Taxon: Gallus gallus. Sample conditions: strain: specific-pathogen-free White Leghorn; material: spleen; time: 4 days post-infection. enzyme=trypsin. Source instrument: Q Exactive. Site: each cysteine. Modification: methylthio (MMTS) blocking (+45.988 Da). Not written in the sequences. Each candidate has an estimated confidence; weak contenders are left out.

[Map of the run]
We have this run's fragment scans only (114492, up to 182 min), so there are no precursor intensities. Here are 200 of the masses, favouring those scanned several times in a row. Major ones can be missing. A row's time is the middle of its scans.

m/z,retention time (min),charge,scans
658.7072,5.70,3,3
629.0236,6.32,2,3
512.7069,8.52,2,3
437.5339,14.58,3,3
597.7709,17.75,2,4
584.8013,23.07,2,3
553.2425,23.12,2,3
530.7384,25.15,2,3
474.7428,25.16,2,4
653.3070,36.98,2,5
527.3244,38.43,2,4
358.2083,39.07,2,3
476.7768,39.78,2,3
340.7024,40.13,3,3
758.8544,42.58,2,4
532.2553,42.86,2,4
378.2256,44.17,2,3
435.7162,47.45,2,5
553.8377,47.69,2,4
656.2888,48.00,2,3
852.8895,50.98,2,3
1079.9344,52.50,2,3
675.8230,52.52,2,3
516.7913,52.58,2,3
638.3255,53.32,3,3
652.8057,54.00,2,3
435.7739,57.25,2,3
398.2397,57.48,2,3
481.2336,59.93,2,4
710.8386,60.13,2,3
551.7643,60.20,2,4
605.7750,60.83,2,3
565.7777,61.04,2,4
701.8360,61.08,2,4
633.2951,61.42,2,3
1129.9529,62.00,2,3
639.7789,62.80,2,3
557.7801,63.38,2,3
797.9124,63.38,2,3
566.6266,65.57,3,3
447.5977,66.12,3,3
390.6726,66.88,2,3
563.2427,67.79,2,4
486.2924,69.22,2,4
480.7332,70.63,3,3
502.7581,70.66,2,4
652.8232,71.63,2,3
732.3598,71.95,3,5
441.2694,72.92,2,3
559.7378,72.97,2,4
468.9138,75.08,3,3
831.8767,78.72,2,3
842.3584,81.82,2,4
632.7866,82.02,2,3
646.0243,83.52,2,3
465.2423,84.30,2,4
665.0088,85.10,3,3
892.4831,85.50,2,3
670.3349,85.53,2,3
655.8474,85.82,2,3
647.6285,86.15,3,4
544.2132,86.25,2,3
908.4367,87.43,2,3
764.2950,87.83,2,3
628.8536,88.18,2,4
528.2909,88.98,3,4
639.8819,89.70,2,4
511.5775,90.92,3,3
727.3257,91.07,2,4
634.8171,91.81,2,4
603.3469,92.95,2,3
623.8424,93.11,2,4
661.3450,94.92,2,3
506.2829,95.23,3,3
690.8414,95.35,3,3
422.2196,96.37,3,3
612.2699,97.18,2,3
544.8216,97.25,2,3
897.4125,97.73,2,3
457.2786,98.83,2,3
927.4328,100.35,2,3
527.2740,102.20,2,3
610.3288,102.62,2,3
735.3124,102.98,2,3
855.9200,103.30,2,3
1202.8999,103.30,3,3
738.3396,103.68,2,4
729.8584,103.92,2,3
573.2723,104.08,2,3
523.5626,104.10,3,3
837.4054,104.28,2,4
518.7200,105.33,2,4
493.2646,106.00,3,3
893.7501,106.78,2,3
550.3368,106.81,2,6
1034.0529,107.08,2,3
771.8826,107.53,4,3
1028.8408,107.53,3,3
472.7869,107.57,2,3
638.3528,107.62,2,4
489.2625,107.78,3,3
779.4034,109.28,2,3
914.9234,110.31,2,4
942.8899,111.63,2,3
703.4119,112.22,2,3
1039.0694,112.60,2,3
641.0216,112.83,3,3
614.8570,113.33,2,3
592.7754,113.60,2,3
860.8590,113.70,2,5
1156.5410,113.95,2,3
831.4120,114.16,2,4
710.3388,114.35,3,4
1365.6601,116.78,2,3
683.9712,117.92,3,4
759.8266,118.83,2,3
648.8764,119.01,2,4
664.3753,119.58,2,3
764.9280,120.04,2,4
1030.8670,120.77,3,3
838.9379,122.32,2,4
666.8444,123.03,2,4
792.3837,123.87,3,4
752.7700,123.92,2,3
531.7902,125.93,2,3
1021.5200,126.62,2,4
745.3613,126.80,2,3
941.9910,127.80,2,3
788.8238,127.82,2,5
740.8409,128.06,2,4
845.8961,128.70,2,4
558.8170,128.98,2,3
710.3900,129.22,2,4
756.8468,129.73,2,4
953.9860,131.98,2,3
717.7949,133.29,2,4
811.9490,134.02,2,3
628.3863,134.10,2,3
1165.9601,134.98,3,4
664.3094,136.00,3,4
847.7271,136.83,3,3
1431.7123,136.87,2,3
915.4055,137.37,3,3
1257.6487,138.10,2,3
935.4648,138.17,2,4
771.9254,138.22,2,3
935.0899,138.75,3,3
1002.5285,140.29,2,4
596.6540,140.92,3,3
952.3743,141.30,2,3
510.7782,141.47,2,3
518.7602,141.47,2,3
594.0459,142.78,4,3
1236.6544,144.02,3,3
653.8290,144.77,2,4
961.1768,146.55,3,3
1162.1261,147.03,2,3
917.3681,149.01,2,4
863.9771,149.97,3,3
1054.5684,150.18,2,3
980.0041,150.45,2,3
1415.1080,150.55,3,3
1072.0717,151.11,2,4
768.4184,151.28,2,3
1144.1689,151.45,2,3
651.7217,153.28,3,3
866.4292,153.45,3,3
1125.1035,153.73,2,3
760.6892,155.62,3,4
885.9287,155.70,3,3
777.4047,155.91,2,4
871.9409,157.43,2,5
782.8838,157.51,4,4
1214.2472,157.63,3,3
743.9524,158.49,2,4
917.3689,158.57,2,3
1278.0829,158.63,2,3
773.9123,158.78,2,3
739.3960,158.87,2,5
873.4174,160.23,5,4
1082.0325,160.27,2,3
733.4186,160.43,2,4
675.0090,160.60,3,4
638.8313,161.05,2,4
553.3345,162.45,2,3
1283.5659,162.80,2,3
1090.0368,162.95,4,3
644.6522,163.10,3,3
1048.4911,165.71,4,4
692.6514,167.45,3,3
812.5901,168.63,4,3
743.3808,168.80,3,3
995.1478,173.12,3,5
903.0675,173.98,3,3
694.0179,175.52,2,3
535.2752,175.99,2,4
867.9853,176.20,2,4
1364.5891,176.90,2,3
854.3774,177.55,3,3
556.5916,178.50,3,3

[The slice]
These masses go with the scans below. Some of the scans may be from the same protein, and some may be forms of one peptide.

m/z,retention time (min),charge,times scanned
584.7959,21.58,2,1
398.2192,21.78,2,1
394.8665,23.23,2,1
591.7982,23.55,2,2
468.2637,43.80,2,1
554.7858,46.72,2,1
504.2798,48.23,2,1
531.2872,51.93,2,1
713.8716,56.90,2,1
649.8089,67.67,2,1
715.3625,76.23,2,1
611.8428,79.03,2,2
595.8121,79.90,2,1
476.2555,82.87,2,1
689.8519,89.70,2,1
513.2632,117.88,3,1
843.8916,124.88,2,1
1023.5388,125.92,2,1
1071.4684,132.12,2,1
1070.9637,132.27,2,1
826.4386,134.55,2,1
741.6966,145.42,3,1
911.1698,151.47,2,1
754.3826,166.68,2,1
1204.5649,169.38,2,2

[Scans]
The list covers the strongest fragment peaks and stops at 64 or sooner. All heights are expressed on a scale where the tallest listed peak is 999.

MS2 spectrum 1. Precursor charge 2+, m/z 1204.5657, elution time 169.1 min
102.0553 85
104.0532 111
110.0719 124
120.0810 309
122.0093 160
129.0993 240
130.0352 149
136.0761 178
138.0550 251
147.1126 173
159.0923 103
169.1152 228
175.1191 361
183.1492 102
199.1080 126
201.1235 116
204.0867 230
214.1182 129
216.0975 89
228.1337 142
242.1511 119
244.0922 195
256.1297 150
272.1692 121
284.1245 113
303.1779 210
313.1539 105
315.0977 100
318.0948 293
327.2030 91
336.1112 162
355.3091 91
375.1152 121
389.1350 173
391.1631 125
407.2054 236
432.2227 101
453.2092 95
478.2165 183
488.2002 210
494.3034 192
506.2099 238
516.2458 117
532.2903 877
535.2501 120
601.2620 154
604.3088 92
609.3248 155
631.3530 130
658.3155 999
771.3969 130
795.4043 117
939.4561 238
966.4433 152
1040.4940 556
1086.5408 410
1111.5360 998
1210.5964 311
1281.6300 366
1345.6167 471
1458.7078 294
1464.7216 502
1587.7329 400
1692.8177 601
Peaks accounted for:
immonium E: 102.0553
immonium M: 104.0532
immonium W: 159.0923
y1: 175.1191
b3: 216.0975
y2: 303.1779
y3: 432.2227
int. SLWE: 516.2458
y5: 658.3155
y6: 771.3969
y9: 1086.5408
y11: 1345.6167
y12: 1458.7078
ID: AGSSMSLWEIMQSDLLPEEQR picked at isotope +1 (prob. 75%)
Protein: Desmoplakin spectrin-like domain-containing protein (LOC107050955, A0A8V0Y0I0), if the peptide is right

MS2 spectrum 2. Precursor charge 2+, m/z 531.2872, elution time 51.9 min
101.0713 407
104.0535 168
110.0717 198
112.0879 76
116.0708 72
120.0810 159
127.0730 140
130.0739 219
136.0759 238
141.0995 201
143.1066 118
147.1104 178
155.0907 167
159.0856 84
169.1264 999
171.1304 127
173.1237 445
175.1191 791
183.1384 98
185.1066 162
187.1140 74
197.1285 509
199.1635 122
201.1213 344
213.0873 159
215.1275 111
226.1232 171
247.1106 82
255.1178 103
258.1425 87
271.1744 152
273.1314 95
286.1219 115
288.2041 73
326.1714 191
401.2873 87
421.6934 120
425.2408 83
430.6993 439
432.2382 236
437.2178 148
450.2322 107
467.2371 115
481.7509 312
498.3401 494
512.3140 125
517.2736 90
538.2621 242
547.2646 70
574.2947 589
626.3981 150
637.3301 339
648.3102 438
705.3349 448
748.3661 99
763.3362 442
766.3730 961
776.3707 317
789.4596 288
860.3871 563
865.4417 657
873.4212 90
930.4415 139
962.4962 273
Peaks accounted for:
immonium R-NH3: 112.0879
immonium Y: 136.0759
y1: 175.1191
b2: 197.1285
int. PVE: 326.1714
b4: 425.2408
y8^2+: 481.7509
y4: 538.2621
y5: 637.3301
y6-H2O: 748.3661
y6: 766.3730
y7: 865.4417
y8: 962.4962
ID: VPVEVAYER (prob. 99%)
Protein: Desmoplakin spectrin-like domain-containing protein (LOC107050955, A0A8V0Y0I0)
Probably mixed in: VTPDTDWAR (2+, m/z 530.76): b2 201.1213, y3 432.2382, y4 547.2646, y5 648.3102, y6 763.3362, y7 860.3871

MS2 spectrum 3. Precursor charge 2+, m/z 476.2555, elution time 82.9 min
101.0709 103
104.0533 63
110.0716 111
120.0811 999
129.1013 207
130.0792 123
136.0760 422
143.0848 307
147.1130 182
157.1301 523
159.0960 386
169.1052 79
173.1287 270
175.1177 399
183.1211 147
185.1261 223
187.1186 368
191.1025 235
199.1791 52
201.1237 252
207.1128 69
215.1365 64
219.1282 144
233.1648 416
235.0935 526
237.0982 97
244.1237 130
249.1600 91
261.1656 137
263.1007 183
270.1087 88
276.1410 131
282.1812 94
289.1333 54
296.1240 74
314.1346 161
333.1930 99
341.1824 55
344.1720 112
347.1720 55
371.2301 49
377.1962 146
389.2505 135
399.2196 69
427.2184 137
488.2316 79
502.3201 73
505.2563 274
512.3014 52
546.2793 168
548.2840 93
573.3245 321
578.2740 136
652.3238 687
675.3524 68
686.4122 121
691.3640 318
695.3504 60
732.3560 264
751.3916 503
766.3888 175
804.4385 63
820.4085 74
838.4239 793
Peaks accounted for:
immonium Q: 101.0709
immonium M: 104.0533
immonium F: 120.0811
a2: 173.1287
y1: 175.1177
b2: 201.1237
b3-H2O: 282.1812
y2-NH3: 289.1333
int. FQA: 347.1720
y3: 377.1962
y4-NH3: 488.2316
y4: 505.2563
y5: 652.3238
y6: 751.3916
y7-H2O: 820.4085
y7: 838.4239
ID: ISVFQAMR (prob. 99%)
Protein: Desmoplakin spectrin-like domain-containing protein (LOC107050955, A0A8V0Y0I0)

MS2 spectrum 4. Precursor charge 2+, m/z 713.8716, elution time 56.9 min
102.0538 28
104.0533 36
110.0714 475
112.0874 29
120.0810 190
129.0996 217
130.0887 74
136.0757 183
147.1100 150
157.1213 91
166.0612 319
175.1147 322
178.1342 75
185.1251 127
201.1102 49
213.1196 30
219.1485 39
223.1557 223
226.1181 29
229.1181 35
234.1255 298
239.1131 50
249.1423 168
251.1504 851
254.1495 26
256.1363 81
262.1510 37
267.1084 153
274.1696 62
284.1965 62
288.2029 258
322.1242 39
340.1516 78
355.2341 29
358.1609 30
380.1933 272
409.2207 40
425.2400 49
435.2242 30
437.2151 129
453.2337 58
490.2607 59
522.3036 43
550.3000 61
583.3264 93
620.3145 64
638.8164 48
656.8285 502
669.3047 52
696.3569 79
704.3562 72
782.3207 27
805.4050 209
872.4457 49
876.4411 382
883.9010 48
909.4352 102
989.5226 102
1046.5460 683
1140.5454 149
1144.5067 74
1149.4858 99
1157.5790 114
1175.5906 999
Peaks accounted for:
immonium E: 102.0538
immonium H: 110.0714
immonium R-NH3: 112.0874
a2: 223.1557
int. VE: 229.1181
int. HE-CO: 239.1131
b2: 251.1504
y2: 262.1510
int. HE: 267.1084
int. VEE-H2O: 340.1516
int. VEE: 358.1609
b3: 380.1933
a4: 409.2207
b4: 437.2151
y4: 490.2607
a5: 522.3036
b5: 550.3000
y12^2+: 656.8285
y7: 805.4050
y8: 876.4411
y9: 989.5226
y10: 1046.5460
y11-H2O: 1157.5790
y11: 1175.5906
ID: LHEGLASVEEVSR picked at isotope +1 (prob. 99%)
Protein: Desmoplakin spectrin-like domain-containing protein (LOC107050955, A0A8V0Y0I0)

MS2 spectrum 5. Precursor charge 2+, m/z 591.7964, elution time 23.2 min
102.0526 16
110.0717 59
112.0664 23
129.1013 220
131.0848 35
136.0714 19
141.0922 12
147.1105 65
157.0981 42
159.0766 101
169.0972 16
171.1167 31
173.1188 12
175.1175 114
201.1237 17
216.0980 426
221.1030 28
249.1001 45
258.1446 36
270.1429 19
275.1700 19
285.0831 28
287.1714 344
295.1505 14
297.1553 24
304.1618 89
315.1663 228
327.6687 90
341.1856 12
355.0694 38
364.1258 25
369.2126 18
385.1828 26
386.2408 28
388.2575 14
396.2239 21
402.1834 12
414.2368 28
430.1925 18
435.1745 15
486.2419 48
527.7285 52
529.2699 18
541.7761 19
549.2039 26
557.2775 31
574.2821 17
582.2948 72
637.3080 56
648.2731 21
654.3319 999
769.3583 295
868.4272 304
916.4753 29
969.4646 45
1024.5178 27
Peaks accounted for:
immonium H: 110.0717
int. GV-CO: 129.1013
int. GV: 157.0981
b2: 159.0766
int. PA: 169.0972
y1: 175.1175
b3: 216.0980
a4: 287.1714
y2-NH3: 295.1505
b4-H2O: 297.1553
b4: 315.1663
y6^2+: 327.6687
y7^2+: 385.1828
a5: 386.2408
b5-H2O: 396.2239
b5: 414.2368
y4: 486.2419
y5: 557.2775
y6-NH3: 637.3080
y6: 654.3319
y7: 769.3583
y8: 868.4272
y10: 1024.5178
ID: TGGVVDPASSHR (prob. 99%)
Protein: Desmoplakin spectrin-like domain-containing protein (LOC107050955, A0A8V0Y0I0)

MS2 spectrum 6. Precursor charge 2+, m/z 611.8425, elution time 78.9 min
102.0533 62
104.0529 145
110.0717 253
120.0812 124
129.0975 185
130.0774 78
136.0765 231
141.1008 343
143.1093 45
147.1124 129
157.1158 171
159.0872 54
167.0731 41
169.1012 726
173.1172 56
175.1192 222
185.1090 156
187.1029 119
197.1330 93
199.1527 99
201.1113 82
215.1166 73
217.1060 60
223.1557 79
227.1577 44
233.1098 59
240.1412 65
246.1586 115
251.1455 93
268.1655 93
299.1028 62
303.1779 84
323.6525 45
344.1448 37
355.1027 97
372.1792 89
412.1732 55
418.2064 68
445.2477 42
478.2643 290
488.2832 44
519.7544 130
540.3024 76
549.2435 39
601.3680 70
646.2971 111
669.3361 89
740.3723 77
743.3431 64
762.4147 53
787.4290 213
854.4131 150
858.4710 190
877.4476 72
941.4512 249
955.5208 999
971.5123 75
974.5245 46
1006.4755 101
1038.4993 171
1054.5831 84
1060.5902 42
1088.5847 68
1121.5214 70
Peaks accounted for:
a2: 141.1008
y1: 175.1192
y2: 246.1586
b3: 268.1655
y9^2+: 478.2643
y4: 488.2832
y5: 601.3680
y7: 787.4290
y8: 858.4710
y9: 955.5208
y10: 1054.5831
ID: APVPAGELLEAR (prob. 99%)
Protein: Desmoplakin spectrin-like domain-containing protein (LOC107050955, A0A8V0Y0I0)
Probably mixed in: IAPSNAEFAFR (2+, m/z 611.81): y5 669.3361, y6 740.3723, y7 854.4131, y8 941.4512, y9 1038.4993

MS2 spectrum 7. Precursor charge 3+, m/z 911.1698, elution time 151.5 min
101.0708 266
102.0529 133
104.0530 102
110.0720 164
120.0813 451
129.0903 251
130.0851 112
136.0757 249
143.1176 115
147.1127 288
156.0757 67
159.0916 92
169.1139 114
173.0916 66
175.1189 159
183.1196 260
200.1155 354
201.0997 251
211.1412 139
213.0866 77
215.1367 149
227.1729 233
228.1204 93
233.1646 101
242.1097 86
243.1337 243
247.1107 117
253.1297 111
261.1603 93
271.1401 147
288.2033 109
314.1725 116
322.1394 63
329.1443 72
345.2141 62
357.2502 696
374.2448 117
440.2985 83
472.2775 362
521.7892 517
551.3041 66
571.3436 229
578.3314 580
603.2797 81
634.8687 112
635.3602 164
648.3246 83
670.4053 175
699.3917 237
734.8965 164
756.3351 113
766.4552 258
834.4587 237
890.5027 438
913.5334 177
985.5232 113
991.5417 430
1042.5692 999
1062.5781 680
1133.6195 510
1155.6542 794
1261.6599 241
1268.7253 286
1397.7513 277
Peaks accounted for:
immonium Q: 101.0708
immonium F: 120.0813
y1-NH3: 130.0851
immonium Y: 136.0757
a2: 143.1176
y1: 147.1127
int. TA: 173.0916
int. DP: 213.0866
int. EL-CO: 215.1367
int. EL: 243.1337
int. AQA: 271.1401
int. LEA: 314.1725
int. TGY: 322.1394
int. EAQ: 329.1443
y3: 357.2502
b4: 440.2985
y4: 472.2775
b10^2+: 521.7892
y5: 571.3436
b11^2+: 578.3314
int. PGTAFE: 603.2797
b12^2+: 634.8687
y6: 670.4053
b13^2+: 699.3917
b8: 766.4552
b16^2+: 834.4587
y8: 890.5027
b9: 913.5334
y9: 991.5417
b10: 1042.5692
y10: 1062.5781
y11: 1133.6195
b11: 1155.6542
y12: 1261.6599
b12: 1268.7253
b13: 1397.7513
ID: GIIRPGTAFELLEAQAATGYVVDPIK picked at isotope +2 (prob. 99%)
Protein: Desmoplakin spectrin-like domain-containing protein (LOC107050955, A0A8V0Y0I0)

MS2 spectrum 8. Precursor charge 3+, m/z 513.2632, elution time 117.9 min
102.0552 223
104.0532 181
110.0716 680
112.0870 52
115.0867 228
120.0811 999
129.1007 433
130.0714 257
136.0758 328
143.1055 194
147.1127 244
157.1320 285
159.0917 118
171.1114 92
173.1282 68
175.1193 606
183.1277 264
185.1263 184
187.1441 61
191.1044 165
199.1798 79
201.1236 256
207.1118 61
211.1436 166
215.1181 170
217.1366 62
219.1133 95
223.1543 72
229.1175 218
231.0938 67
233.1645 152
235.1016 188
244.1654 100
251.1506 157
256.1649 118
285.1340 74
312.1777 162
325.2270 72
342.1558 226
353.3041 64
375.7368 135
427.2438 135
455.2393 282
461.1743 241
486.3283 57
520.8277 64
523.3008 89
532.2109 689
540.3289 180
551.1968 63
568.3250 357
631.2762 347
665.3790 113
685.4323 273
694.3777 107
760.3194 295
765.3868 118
Peaks accounted for:
immonium E: 102.0552
immonium H: 110.0716
immonium R-NH3: 112.0870
immonium F: 120.0811
b2: 171.1114
y1: 175.1193
int. EV-CO: 201.1236
int. LP: 211.1436
int. HL-CO: 223.1543
int. EV: 229.1175
y3^2+: 231.0938
int. HL: 251.1506
int. FH: 285.1340
y2: 312.1777
int. GFH: 342.1558
a4: 427.2438
b4: 455.2393
y3: 461.1743
y4: 532.2109
a5: 540.3289
b5: 568.3250
y5: 631.2762
b6: 665.3790
y6: 760.3194
ID: LGFHLPLEVACHR (prob. 99%)
Protein: Desmoplakin spectrin-like domain-containing protein (LOC107050955, A0A8V0Y0I0)

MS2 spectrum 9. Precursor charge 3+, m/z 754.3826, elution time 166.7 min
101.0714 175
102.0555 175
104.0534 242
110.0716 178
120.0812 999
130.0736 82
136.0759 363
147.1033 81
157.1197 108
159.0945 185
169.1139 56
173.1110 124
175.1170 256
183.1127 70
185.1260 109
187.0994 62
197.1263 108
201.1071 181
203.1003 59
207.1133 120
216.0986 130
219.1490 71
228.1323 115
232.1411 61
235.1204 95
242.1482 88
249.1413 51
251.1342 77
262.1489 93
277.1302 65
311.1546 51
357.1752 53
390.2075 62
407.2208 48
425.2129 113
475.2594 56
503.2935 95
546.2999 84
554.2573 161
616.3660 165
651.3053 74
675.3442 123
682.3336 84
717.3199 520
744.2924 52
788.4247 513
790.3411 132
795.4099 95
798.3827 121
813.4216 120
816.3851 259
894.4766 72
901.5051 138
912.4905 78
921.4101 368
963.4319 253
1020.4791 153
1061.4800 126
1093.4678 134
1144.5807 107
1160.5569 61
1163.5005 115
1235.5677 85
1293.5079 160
Peaks accounted for:
a1: 101.0714
immonium E: 102.0555
immonium M: 104.0534
y1: 175.1170
b2: 242.1482
y4: 475.2594
y5: 546.2999
y6: 675.3442
b6-H2O: 682.3336
b7-H2O: 795.4099
b7: 813.4216
b8-H2O: 894.4766
b8: 912.4905
y8: 921.4101
y9: 1020.4791
y11: 1235.5677
ID: QITVEELVLSQVMDEATAQR picked at isotope +1 (prob. 60%) or QITVEELVLSQ[Deamidated]VMDEATAQR (prob. 30%)
The extra dalton could be deamidation or an isotope peak.
Protein: Desmoplakin spectrin-like domain-containing protein (LOC107050955, A0A8V0Y0I0)

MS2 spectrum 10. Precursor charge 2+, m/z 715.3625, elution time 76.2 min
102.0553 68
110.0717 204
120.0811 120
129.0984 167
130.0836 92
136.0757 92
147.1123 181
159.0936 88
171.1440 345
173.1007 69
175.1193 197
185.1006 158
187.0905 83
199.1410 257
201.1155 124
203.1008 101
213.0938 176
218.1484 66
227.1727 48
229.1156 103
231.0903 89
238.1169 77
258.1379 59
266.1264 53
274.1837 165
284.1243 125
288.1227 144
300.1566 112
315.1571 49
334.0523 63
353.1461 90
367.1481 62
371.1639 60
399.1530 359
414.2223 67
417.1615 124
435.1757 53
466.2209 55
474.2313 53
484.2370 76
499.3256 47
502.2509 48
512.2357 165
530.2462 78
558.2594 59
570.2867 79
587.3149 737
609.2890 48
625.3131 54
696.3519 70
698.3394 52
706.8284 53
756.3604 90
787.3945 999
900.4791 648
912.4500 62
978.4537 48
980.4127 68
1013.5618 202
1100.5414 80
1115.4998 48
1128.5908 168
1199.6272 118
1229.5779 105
Peaks accounted for:
a1: 102.0553
y1: 175.1193
a2: 203.1008
b3-H2O: 284.1243
int. ADL: 300.1566
b4-H2O: 399.1530
b4: 417.1615
a5: 502.2509
b5-H2O: 512.2357
b5: 530.2462
y5-NH3: 570.2867
y5: 587.3149
b6-H2O: 625.3131
b7-H2O: 696.3519
y7: 787.3945
y8: 900.4791
y9: 1013.5618
y10: 1128.5908
y11: 1199.6272
ID: ETADLLAEPSEVR (prob. 99%)
Protein: Desmoplakin spectrin-like domain-containing protein (LOC107050955, A0A8V0Y0I0)

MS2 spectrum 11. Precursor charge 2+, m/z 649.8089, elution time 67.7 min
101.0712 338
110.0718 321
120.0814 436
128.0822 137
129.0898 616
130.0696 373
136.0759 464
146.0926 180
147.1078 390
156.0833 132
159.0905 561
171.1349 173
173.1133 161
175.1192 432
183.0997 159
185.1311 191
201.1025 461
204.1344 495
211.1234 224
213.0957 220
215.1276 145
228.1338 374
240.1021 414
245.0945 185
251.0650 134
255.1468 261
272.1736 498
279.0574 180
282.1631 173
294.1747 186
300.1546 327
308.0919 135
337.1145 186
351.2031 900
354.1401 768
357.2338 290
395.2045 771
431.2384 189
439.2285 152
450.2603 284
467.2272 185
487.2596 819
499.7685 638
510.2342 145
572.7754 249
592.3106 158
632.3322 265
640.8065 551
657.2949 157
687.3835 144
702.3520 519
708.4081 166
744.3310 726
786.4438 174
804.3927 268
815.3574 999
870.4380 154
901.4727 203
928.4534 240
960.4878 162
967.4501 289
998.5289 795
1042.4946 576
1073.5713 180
Peaks accounted for:
a1: 101.0712
immonium F: 120.0814
immonium Y: 136.0759
y1: 175.1192
b3-NH3: 354.1401
y3: 395.2045
b4-NH3: 467.2272
y4: 510.2342
precursor-H2O^2+: 640.8065
y5: 657.2949
y6: 744.3310
y8: 928.4534
y9: 1042.4946
ID: QQNLASFDYGR (prob. 99%)
Protein: Desmoplakin spectrin-like domain-containing protein (LOC107050955, A0A8V0Y0I0)

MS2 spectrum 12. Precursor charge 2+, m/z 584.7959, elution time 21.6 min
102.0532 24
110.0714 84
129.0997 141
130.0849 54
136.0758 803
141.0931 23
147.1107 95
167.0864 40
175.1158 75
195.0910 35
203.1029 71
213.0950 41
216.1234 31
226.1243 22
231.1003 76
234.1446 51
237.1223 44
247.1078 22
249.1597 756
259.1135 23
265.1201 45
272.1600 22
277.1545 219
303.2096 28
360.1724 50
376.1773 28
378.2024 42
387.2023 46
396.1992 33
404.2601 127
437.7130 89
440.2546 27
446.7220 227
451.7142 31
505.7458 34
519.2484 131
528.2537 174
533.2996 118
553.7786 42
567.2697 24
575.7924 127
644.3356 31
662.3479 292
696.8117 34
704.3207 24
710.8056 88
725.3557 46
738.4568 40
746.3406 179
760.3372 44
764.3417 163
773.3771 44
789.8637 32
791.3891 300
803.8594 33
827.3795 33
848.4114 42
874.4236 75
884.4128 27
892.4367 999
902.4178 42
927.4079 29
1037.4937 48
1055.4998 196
Peaks accounted for:
y1-NH3: 130.0849
immonium Y: 136.0758
y1: 147.1107
int. YT-CO: 237.1223
int. YT-H2O: 247.1078
a2: 249.1597
int. YT: 265.1201
b2: 277.1545
b3: 378.2024
y6^2+: 396.1992
y3: 404.2601
y7-H2O^2+: 437.7130
y7^2+: 446.7220
y8-H2O^2+: 519.2484
y8^2+: 528.2537
y4: 533.2996
precursor-H2O^2+: 575.7924
y5-H2O: 644.3356
y5: 662.3479
y6-H2O: 773.3771
y6: 791.3891
y7-H2O: 874.4236
y7: 892.4367
y8-H2O: 1037.4937
y8: 1055.4998
ID: LYTEEETRK (prob. 99%)
Protein: Desmoplakin spectrin-like domain-containing protein (LOC107050955, A0A8V0Y0I0)

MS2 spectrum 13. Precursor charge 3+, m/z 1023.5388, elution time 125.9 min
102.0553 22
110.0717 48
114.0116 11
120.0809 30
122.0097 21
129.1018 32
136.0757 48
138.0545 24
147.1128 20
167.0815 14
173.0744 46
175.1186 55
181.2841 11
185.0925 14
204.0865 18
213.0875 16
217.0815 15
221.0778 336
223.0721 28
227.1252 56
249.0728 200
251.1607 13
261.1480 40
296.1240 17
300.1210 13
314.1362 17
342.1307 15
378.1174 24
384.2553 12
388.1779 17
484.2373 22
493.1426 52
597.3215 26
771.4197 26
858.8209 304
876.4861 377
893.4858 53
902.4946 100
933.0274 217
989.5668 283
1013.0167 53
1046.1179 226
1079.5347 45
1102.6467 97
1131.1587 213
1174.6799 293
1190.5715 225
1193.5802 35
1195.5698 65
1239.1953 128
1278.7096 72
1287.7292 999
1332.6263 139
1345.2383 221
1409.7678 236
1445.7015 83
Peaks accounted for:
immonium E: 102.0553
a1: 122.0097
y1: 175.1186
int. DP-CO: 185.0925
int. DP: 213.0875
int. ES: 217.0815
a2: 221.0778
b2: 249.0728
int. PES-H2O: 296.1240
int. PES: 314.1362
int. EDP: 342.1307
b3: 378.1174
int. EPEK: 484.2373
b4: 493.1426
int. PESGLL: 597.3215
y13^2+: 771.4197
y15^2+: 876.4861
y8: 902.4946
y16^2+: 933.0274
y17^2+: 989.5668
y18^2+: 1046.1179
y19^2+: 1102.6467
y20^2+: 1131.1587
y21^2+: 1174.6799
y22^2+: 1239.1953
y23-H2O^2+: 1278.7096
y23^2+: 1287.7292
y24^2+: 1345.2383
y25^2+: 1409.7678
ID: CVEDPESGLLLLPLREPEKPTVVETTR picked at isotope +2 (prob. 99%)
Protein: Desmoplakin spectrin-like domain-containing protein (LOC107050955, A0A8V0Y0I0)

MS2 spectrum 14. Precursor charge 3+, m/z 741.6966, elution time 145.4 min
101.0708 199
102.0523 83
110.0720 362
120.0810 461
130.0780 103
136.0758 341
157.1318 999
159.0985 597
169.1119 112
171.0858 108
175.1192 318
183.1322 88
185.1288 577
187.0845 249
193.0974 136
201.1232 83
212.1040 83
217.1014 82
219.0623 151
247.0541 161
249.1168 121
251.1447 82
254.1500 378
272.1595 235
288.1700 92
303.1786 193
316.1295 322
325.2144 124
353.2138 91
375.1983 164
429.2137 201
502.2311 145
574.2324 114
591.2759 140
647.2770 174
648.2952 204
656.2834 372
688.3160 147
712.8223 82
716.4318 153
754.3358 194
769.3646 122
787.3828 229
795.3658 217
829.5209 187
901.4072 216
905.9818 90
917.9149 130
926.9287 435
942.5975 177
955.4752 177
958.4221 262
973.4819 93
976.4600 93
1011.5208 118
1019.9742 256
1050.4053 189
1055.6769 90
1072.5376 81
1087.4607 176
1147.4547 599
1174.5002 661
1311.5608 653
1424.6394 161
Peaks accounted for:
immonium Q: 101.0708
immonium H: 110.0720
immonium F: 120.0810
immonium Y: 136.0758
a2: 157.1318
y1: 175.1192
b2: 185.1288
int. LS: 201.1232
b3-H2O: 254.1500
b3: 272.1595
y2: 303.1786
int. WE: 316.1295
b4-H2O: 353.2138
int. WEL: 429.2137
int. SVWE: 502.2311
y10-H2O^2+: 647.2770
y5: 648.2952
y10^2+: 656.2834
y11^2+: 712.8223
y12^2+: 769.3646
y6: 795.3658
y14-H2O^2+: 917.9149
y14^2+: 926.9287
y7: 958.4221
y15^2+: 976.4600
y16^2+: 1019.9742
y8: 1087.4607
y9: 1174.5002
y10: 1311.5608
y11: 1424.6394
ID: ALSVWELIHSEYFSEEQR (prob. 99%)
Protein: Desmoplakin spectrin-like domain-containing protein (LOC107050955, A0A8V0Y0I0)
Probably mixed in: KPVVDCVVSVPCFYTDAER (3+, m/z 740.34): y3 375.1983, y5 591.2759, b6 688.3160, y6 754.3358, b7 787.3828, y7 901.4072, b9 973.4819, y8 1050.4053, y9 1147.4547

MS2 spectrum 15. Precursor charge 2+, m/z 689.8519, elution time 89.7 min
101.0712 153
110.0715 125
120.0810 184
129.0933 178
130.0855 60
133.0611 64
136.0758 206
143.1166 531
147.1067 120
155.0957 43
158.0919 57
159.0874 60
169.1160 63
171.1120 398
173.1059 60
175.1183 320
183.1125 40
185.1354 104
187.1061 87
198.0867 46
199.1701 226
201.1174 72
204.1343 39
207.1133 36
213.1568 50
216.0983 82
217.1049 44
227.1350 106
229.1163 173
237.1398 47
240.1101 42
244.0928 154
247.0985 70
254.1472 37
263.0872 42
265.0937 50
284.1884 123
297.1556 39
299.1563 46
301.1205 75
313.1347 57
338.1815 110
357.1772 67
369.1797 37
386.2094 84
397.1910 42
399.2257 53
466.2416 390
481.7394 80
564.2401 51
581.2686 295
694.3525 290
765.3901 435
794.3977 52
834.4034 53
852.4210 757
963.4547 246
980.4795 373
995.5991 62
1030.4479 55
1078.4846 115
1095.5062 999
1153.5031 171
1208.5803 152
Peaks accounted for:
immonium Q: 101.0712
immonium Y: 136.0758
a2: 143.1166
y1-NH3: 158.0919
b2: 171.1120
y1: 175.1183
int. QS-H2O: 198.0867
int. QS: 216.0983
int. ID: 229.1163
int. DQ: 244.0928
y2: 338.1815
int. IDQ: 357.1772
b4: 399.2257
y3: 466.2416
y8-H2O^2+: 481.7394
y4-NH3: 564.2401
y4: 581.2686
y5: 694.3525
y6: 765.3901
y7-H2O: 834.4034
y7: 852.4210
y8-NH3: 963.4547
y8: 980.4795
y9-NH3: 1078.4846
y9: 1095.5062
y10: 1208.5803
ID: GLIDQSALDQYR (prob. 99%)
Protein: Desmoplakin spectrin-like domain-containing protein (LOC107050955, A0A8V0Y0I0)

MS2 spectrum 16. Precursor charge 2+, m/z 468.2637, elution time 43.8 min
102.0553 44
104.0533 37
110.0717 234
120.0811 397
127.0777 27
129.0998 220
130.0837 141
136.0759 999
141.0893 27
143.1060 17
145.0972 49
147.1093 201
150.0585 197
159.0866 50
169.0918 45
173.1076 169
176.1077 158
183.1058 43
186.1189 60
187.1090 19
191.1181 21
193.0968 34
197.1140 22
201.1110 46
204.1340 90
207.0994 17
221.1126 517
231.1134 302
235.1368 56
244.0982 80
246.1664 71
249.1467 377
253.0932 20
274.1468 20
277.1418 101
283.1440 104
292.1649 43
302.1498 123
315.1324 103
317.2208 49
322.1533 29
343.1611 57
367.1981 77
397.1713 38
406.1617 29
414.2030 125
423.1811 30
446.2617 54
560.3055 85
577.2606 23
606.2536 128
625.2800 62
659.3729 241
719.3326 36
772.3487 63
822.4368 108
Peaks accounted for:
immonium E: 102.0553
immonium Y: 136.0759
int. NEA: 315.1324
y3: 317.2208
int. VNE: 343.1611
y4: 446.2617
y5: 560.3055
y6: 659.3729
y7: 822.4368
ID: LYVNEAVK (prob. 99%)
Protein: Desmoplakin spectrin-like domain-containing protein (LOC107050955, A0A8V0Y0I0)

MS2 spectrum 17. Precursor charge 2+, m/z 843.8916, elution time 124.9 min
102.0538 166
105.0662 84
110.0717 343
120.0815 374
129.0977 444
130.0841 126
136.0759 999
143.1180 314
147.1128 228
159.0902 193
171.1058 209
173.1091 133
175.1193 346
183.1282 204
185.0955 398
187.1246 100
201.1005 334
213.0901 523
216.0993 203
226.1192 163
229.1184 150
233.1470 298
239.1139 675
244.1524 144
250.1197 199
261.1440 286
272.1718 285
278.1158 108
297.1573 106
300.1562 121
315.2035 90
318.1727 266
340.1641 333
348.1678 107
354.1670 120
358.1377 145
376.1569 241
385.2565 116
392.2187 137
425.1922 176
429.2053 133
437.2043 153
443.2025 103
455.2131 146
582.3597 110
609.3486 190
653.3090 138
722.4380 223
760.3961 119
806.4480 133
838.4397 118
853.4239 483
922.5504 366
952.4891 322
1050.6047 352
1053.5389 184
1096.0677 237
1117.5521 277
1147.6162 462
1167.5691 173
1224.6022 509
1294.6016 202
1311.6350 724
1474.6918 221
Peaks accounted for:
immonium E: 102.0538
immonium F: 120.0815
immonium Y: 136.0759
y1: 175.1193
a2: 185.0955
b2: 213.0901
b3-H2O: 358.1377
b3: 376.1569
y5: 653.3090
y7: 853.4239
y8: 952.4891
y9: 1053.5389
y10: 1167.5691
y11: 1224.6022
y12-NH3: 1294.6016
y12: 1311.6350
y13: 1474.6918
ID: DPYSGNTVSLFEAMR (prob. 99%)
Protein: Desmoplakin spectrin-like domain-containing protein (LOC107050955, A0A8V0Y0I0)

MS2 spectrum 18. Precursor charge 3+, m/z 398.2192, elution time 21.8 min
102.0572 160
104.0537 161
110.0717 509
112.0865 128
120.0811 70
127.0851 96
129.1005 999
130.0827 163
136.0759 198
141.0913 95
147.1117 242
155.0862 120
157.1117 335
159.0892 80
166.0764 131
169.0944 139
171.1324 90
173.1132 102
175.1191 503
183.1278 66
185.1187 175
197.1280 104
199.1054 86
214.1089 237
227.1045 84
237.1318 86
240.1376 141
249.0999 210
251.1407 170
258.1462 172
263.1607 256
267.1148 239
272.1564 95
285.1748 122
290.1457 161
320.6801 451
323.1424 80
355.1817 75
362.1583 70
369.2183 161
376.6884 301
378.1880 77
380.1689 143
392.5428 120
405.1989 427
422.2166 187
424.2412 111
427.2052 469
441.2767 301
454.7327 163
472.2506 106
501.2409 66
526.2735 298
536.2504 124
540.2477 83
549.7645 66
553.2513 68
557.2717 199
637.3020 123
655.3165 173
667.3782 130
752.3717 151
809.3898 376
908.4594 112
Peaks accounted for:
immonium H: 110.0717
immonium R-NH3: 112.0865
y1: 175.1191
y3^2+: 214.1089
y2: 290.1457
y6^2+: 376.6884
precursor-NH3^3+: 392.5428
y7^2+: 405.1989
y3: 427.2052
y8^2+: 454.7327
y4: 526.2735
y5-H2O: 637.3020
y5: 655.3165
b7: 667.3782
y6: 752.3717
y7: 809.3898
y8: 908.4594
ID: KGVVGPEVHDR (prob. 99%)
Protein: Desmoplakin spectrin-like domain-containing protein (LOC107050955, A0A8V0Y0I0)

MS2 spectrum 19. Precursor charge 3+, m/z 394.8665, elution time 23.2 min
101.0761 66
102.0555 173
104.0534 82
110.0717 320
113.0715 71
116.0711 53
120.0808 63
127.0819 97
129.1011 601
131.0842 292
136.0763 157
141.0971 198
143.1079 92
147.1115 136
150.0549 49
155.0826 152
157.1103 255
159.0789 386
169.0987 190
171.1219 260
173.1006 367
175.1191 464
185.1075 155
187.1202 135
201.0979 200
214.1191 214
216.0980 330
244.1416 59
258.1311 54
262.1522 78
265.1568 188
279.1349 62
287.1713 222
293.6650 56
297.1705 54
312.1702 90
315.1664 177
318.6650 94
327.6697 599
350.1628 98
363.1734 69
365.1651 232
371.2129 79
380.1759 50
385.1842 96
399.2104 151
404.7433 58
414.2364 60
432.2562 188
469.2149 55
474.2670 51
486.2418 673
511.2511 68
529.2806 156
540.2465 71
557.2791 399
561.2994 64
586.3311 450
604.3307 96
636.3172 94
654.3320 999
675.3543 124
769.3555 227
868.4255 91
The same neutral mass as scan 5, at another charge and at about the same time. The peaks in common include that scan's y1, y4, y5, y6, y6^2+, y7, y7^2+ and y8.
Peaks accounted for:
immonium H: 110.0717
y1-H2O: 157.1103
b2: 159.0789
int. PA: 169.0987
y1: 175.1191
int. GGV: 214.1191
b3: 216.0980
a4: 287.1713
b4: 315.1664
y6-H2O^2+: 318.6650
y6^2+: 327.6697
y7^2+: 385.1842
y3: 399.2104
b5: 414.2364
y4-NH3: 469.2149
y4: 486.2418
b6-H2O: 511.2511
y5: 557.2791
y6-H2O: 636.3172
y6: 654.3320
y7: 769.3555
y8: 868.4255
ID: TGGVVDPASSHR (prob. 99%)
Protein: Desmoplakin spectrin-like domain-containing protein (LOC107050955, A0A8V0Y0I0)

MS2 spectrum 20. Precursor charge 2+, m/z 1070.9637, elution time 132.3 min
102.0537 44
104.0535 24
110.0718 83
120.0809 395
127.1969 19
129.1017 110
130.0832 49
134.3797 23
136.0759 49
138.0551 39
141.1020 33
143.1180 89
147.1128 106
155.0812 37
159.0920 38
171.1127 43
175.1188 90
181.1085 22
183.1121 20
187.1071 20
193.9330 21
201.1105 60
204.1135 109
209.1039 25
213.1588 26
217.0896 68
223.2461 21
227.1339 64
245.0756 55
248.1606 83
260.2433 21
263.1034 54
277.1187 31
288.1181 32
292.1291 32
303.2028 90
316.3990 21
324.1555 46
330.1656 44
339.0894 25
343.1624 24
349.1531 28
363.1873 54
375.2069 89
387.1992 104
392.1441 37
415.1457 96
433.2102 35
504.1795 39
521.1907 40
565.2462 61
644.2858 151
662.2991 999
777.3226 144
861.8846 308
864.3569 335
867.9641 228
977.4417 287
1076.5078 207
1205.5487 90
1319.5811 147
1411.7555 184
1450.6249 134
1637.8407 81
Peaks accounted for:
immonium E: 102.0537
immonium M: 104.0535
immonium F: 120.0809
y1-H2O: 129.1017
a2: 143.1180
y1: 147.1128
b2: 171.1127
int. VL: 213.1588
int. DE: 245.0756
y2: 248.1606
int. FD: 263.1034
int. NEV: 343.1624
y3: 363.1873
int. FDE: 392.1441
int. DPSD: 415.1457
b4: 433.2102
int. EEMN: 504.1795
int. FDEE: 521.1907
y5: 565.2462
y6-H2O: 644.2858
y6: 662.2991
y7: 777.3226
y8: 864.3569
y9: 977.4417
y10: 1076.5078
y11: 1205.5487
y13: 1450.6249
ID: GLFDEEMNEVLSDPSDDTK (prob. 99%)
Protein: Desmoplakin spectrin-like domain-containing protein (LOC107050955, A0A8V0Y0I0)

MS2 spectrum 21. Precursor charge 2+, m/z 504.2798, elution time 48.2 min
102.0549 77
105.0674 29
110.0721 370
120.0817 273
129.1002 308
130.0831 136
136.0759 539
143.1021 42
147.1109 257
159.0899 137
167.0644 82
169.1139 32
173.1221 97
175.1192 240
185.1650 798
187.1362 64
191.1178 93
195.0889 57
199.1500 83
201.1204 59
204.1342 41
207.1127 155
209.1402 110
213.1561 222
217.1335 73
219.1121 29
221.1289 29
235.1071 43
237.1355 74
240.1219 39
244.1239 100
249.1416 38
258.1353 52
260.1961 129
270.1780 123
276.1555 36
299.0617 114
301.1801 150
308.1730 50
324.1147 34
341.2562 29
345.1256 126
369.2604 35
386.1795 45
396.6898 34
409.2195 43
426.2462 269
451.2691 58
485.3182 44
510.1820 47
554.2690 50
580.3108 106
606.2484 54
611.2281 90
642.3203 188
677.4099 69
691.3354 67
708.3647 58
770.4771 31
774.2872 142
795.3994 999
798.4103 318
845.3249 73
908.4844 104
Peaks accounted for:
immonium E: 102.0549
immonium Y: 136.0759
y1: 175.1192
a2: 185.1650
b2: 213.1561
y3: 451.2691
y4: 580.3108
y5-NH3: 691.3354
y5: 708.3647
y6: 795.3994
y7: 908.4844
ID: VISQEIYR (prob. 95%)
Protein: Desmoplakin spectrin-like domain-containing protein (LOC107050955, A0A8V0Y0I0)

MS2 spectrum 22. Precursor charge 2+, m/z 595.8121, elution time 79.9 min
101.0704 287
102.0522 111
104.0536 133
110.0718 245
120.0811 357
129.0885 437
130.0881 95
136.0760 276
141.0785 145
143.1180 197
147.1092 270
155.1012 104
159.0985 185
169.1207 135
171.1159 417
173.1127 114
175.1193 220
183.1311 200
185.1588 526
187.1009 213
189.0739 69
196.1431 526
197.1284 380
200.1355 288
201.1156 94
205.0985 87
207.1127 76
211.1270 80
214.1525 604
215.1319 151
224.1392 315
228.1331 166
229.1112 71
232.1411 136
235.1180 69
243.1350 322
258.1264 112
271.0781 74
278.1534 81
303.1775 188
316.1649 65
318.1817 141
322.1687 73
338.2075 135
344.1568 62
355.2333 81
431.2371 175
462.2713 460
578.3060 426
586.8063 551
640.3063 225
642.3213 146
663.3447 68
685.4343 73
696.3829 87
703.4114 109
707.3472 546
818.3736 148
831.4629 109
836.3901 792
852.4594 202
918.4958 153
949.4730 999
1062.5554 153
Peaks accounted for:
a1: 101.0704
immonium F: 120.0811
y1: 175.1193
a2: 214.1525
b2-H2O: 224.1392
y2: 232.1411
int. LE: 243.1350
y3: 303.1775
b3-NH3: 338.2075
b3: 355.2333
y4: 431.2371
y5: 578.3060
precursor-H2O^2+: 586.8063
y6: 707.3472
y7-H2O: 818.3736
y7: 836.3901
y8: 949.4730
y9: 1062.5554
ID: QLLEEFQAGR (prob. 99%)
Protein: Desmoplakin spectrin-like domain-containing protein (LOC107050955, A0A8V0Y0I0)

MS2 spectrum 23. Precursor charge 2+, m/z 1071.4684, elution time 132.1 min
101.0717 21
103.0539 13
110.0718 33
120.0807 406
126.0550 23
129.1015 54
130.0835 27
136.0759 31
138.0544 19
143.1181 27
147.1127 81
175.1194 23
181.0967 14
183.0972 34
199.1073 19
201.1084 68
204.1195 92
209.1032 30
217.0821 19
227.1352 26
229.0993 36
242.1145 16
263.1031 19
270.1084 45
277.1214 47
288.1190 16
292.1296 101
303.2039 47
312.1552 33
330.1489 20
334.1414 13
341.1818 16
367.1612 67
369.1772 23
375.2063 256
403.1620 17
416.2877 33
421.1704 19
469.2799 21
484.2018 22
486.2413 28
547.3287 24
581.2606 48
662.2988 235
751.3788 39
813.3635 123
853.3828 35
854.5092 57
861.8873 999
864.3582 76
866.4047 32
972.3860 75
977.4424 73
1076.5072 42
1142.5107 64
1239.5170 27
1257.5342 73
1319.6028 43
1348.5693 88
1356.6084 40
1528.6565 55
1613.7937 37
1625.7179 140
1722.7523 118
Peaks accounted for:
immonium F: 120.0807
y1-H2O: 129.1015
a2: 143.1181
y1: 147.1127
y6: 662.2988
y8: 864.3582
y9: 977.4424
y10: 1076.5072
y12: 1319.6028
ID: GLFDEEMNEVLSDPSDDTK picked at isotope +1 (prob. 85%)
Protein: Desmoplakin spectrin-like domain-containing protein (LOC107050955, A0A8V0Y0I0)

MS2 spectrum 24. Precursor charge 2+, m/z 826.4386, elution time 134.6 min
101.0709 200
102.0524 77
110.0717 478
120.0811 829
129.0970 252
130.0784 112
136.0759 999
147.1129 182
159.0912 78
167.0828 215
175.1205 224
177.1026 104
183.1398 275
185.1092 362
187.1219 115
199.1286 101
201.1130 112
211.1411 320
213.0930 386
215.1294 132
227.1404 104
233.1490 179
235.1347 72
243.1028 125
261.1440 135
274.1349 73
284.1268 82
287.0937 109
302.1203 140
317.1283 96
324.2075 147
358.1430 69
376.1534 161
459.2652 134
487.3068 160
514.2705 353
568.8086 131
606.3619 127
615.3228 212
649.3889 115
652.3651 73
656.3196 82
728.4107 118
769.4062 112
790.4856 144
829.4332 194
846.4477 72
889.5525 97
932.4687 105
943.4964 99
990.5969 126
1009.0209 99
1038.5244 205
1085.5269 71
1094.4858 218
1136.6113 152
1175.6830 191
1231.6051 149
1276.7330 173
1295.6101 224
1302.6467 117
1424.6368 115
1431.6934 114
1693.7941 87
Peaks accounted for:
immonium Q: 101.0709
immonium F: 120.0811
immonium Y: 136.0759
y1: 147.1129
b3-H2O: 358.1430
b3: 376.1534
y5: 606.3619
y7: 790.4856
y8: 889.5525
y9: 990.5969
y11: 1175.6830
y12: 1276.7330
ID: DPYTGQTVALFQALK (prob. 99%)
Protein: Desmoplakin spectrin-like domain-containing protein (LOC107050955, A0A8V0Y0I0)

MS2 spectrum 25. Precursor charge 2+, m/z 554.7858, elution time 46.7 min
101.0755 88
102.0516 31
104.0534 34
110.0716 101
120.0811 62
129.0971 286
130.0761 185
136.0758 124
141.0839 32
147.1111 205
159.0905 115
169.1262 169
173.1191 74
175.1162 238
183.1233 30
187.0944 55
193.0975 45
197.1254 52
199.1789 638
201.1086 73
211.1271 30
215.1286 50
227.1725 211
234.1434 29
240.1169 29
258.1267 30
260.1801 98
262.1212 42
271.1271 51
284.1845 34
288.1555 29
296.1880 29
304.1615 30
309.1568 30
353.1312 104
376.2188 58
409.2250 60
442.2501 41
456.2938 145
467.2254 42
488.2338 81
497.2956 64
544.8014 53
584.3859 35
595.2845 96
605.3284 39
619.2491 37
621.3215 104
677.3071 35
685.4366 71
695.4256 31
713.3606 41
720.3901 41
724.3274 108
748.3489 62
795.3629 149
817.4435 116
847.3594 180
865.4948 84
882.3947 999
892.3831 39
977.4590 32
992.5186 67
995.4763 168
Peaks accounted for:
immonium Y: 136.0758
y1: 175.1162
a2: 199.1789
b2: 227.1725
y2: 304.1615
y3: 467.2254
y4: 595.2845
y5: 724.3274
y6: 795.3629
y7: 882.3947
y8-H2O: 977.4590
y8: 995.4763
ID: ILSAEQYER (prob. 99%)
Protein: Desmoplakin spectrin-like domain-containing protein (LOC107050955, A0A8V0Y0I0)

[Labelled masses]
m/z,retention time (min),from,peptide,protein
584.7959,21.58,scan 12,LYTEEETRK,Desmoplakin spectrin-like domain-containing protein (A0A8V0Y0I0)
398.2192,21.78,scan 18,KGVVGPEVHDR,Desmoplakin spectrin-like domain-containing protein (A0A8V0Y0I0)
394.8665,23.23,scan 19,TGGVVDPASSHR,Desmoplakin spectrin-like domain-containing protein (A0A8V0Y0I0)
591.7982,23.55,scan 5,TGGVVDPASSHR,Desmoplakin spectrin-like domain-containing protein (A0A8V0Y0I0)
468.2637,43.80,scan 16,LYVNEAVK,Desmoplakin spectrin-like domain-containing protein (A0A8V0Y0I0)
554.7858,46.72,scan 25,ILSAEQYER,Desmoplakin spectrin-like domain-containing protein (A0A8V0Y0I0)
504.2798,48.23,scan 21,VISQEIYR,Desmoplakin spectrin-like domain-containing protein (A0A8V0Y0I0)
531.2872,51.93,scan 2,VPVEVAYER,Desmoplakin spectrin-like domain-containing protein (A0A8V0Y0I0)
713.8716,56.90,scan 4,LHEGLASVEEVSR picked at isotope +1,Desmoplakin spectrin-like domain-containing protein (A0A8V0Y0I0)
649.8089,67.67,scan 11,QQNLASFDYGR,Desmoplakin spectrin-like domain-containing protein (A0A8V0Y0I0)
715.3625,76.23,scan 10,ETADLLAEPSEVR,Desmoplakin spectrin-like domain-containing protein (A0A8V0Y0I0)
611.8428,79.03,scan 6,APVPAGELLEAR,Desmoplakin spectrin-like domain-containing protein (A0A8V0Y0I0)
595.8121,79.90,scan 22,QLLEEFQAGR,Desmoplakin spectrin-like domain-containing protein (A0A8V0Y0I0)
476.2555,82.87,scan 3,ISVFQAMR,Desmoplakin spectrin-like domain-containing protein (A0A8V0Y0I0)
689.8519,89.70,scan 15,GLIDQSALDQYR,Desmoplakin spectrin-like domain-containing protein (A0A8V0Y0I0)
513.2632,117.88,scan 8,LGFHLPLEVACHR,Desmoplakin spectrin-like domain-containing protein (A0A8V0Y0I0)
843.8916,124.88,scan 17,DPYSGNTVSLFEAMR,Desmoplakin spectrin-like domain-containing protein (A0A8V0Y0I0)
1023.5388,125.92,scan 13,CVEDPESGLLLLPLREPEKPTVVETTR picked at isotope +2,Desmoplakin spectrin-like domain-containing protein (A0A8V0Y0I0)
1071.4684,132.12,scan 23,GLFDEEMNEVLSDPSDDTK picked at isotope +1,Desmoplakin spectrin-like domain-containing protein (A0A8V0Y0I0)
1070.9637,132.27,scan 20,GLFDEEMNEVLSDPSDDTK,Desmoplakin spectrin-like domain-containing protein (A0A8V0Y0I0)
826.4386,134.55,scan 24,DPYTGQTVALFQALK,Desmoplakin spectrin-like domain-containing protein (A0A8V0Y0I0)
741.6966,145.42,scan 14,ALSVWELIHSEYFSEEQR,Desmoplakin spectrin-like domain-containing protein (A0A8V0Y0I0)
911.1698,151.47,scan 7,GIIRPGTAFELLEAQAATGYVVDPIK picked at isotope +2,Desmoplakin spectrin-like domain-containing protein (A0A8V0Y0I0)
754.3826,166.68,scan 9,QITVEELVLSQVMDEATAQR picked at isotope +1 (uncertain),Desmoplakin spectrin-like domain-containing protein (A0A8V0Y0I0)
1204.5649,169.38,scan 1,AGSSMSLWEIMQSDLLPEEQR picked at isotope +1 (uncertain),"Desmoplakin spectrin-like domain-containing protein (A0A8V0Y0I0), if the peptide is right"

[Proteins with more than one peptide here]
- Scans 2, 3, 4, 5, 6, 7, 8, 9, 10, 11, 12, 13, 14, 15, 16, 17, 18, 19, 20, 21, 22, 23, 24 and 25: 22 peptides of Desmoplakin spectrin-like domain-containing protein (LOC107050955, A0A8V0Y0I0). These scans cover residues 1164-1178, 1197-1208, 1303-1320, 1363-1383, 1460-1467, 1491-1505, 1536-1544, 1583-1618, 1655-1664, 1686-1696, 1709-1716, 1802-1812, 1832-1839, 1866-1878, 1884-1896, 1943-1975, 2008-2033, 2122-2140 and 2264-2275 of its 2615 residues. Scan 1 may belong here too.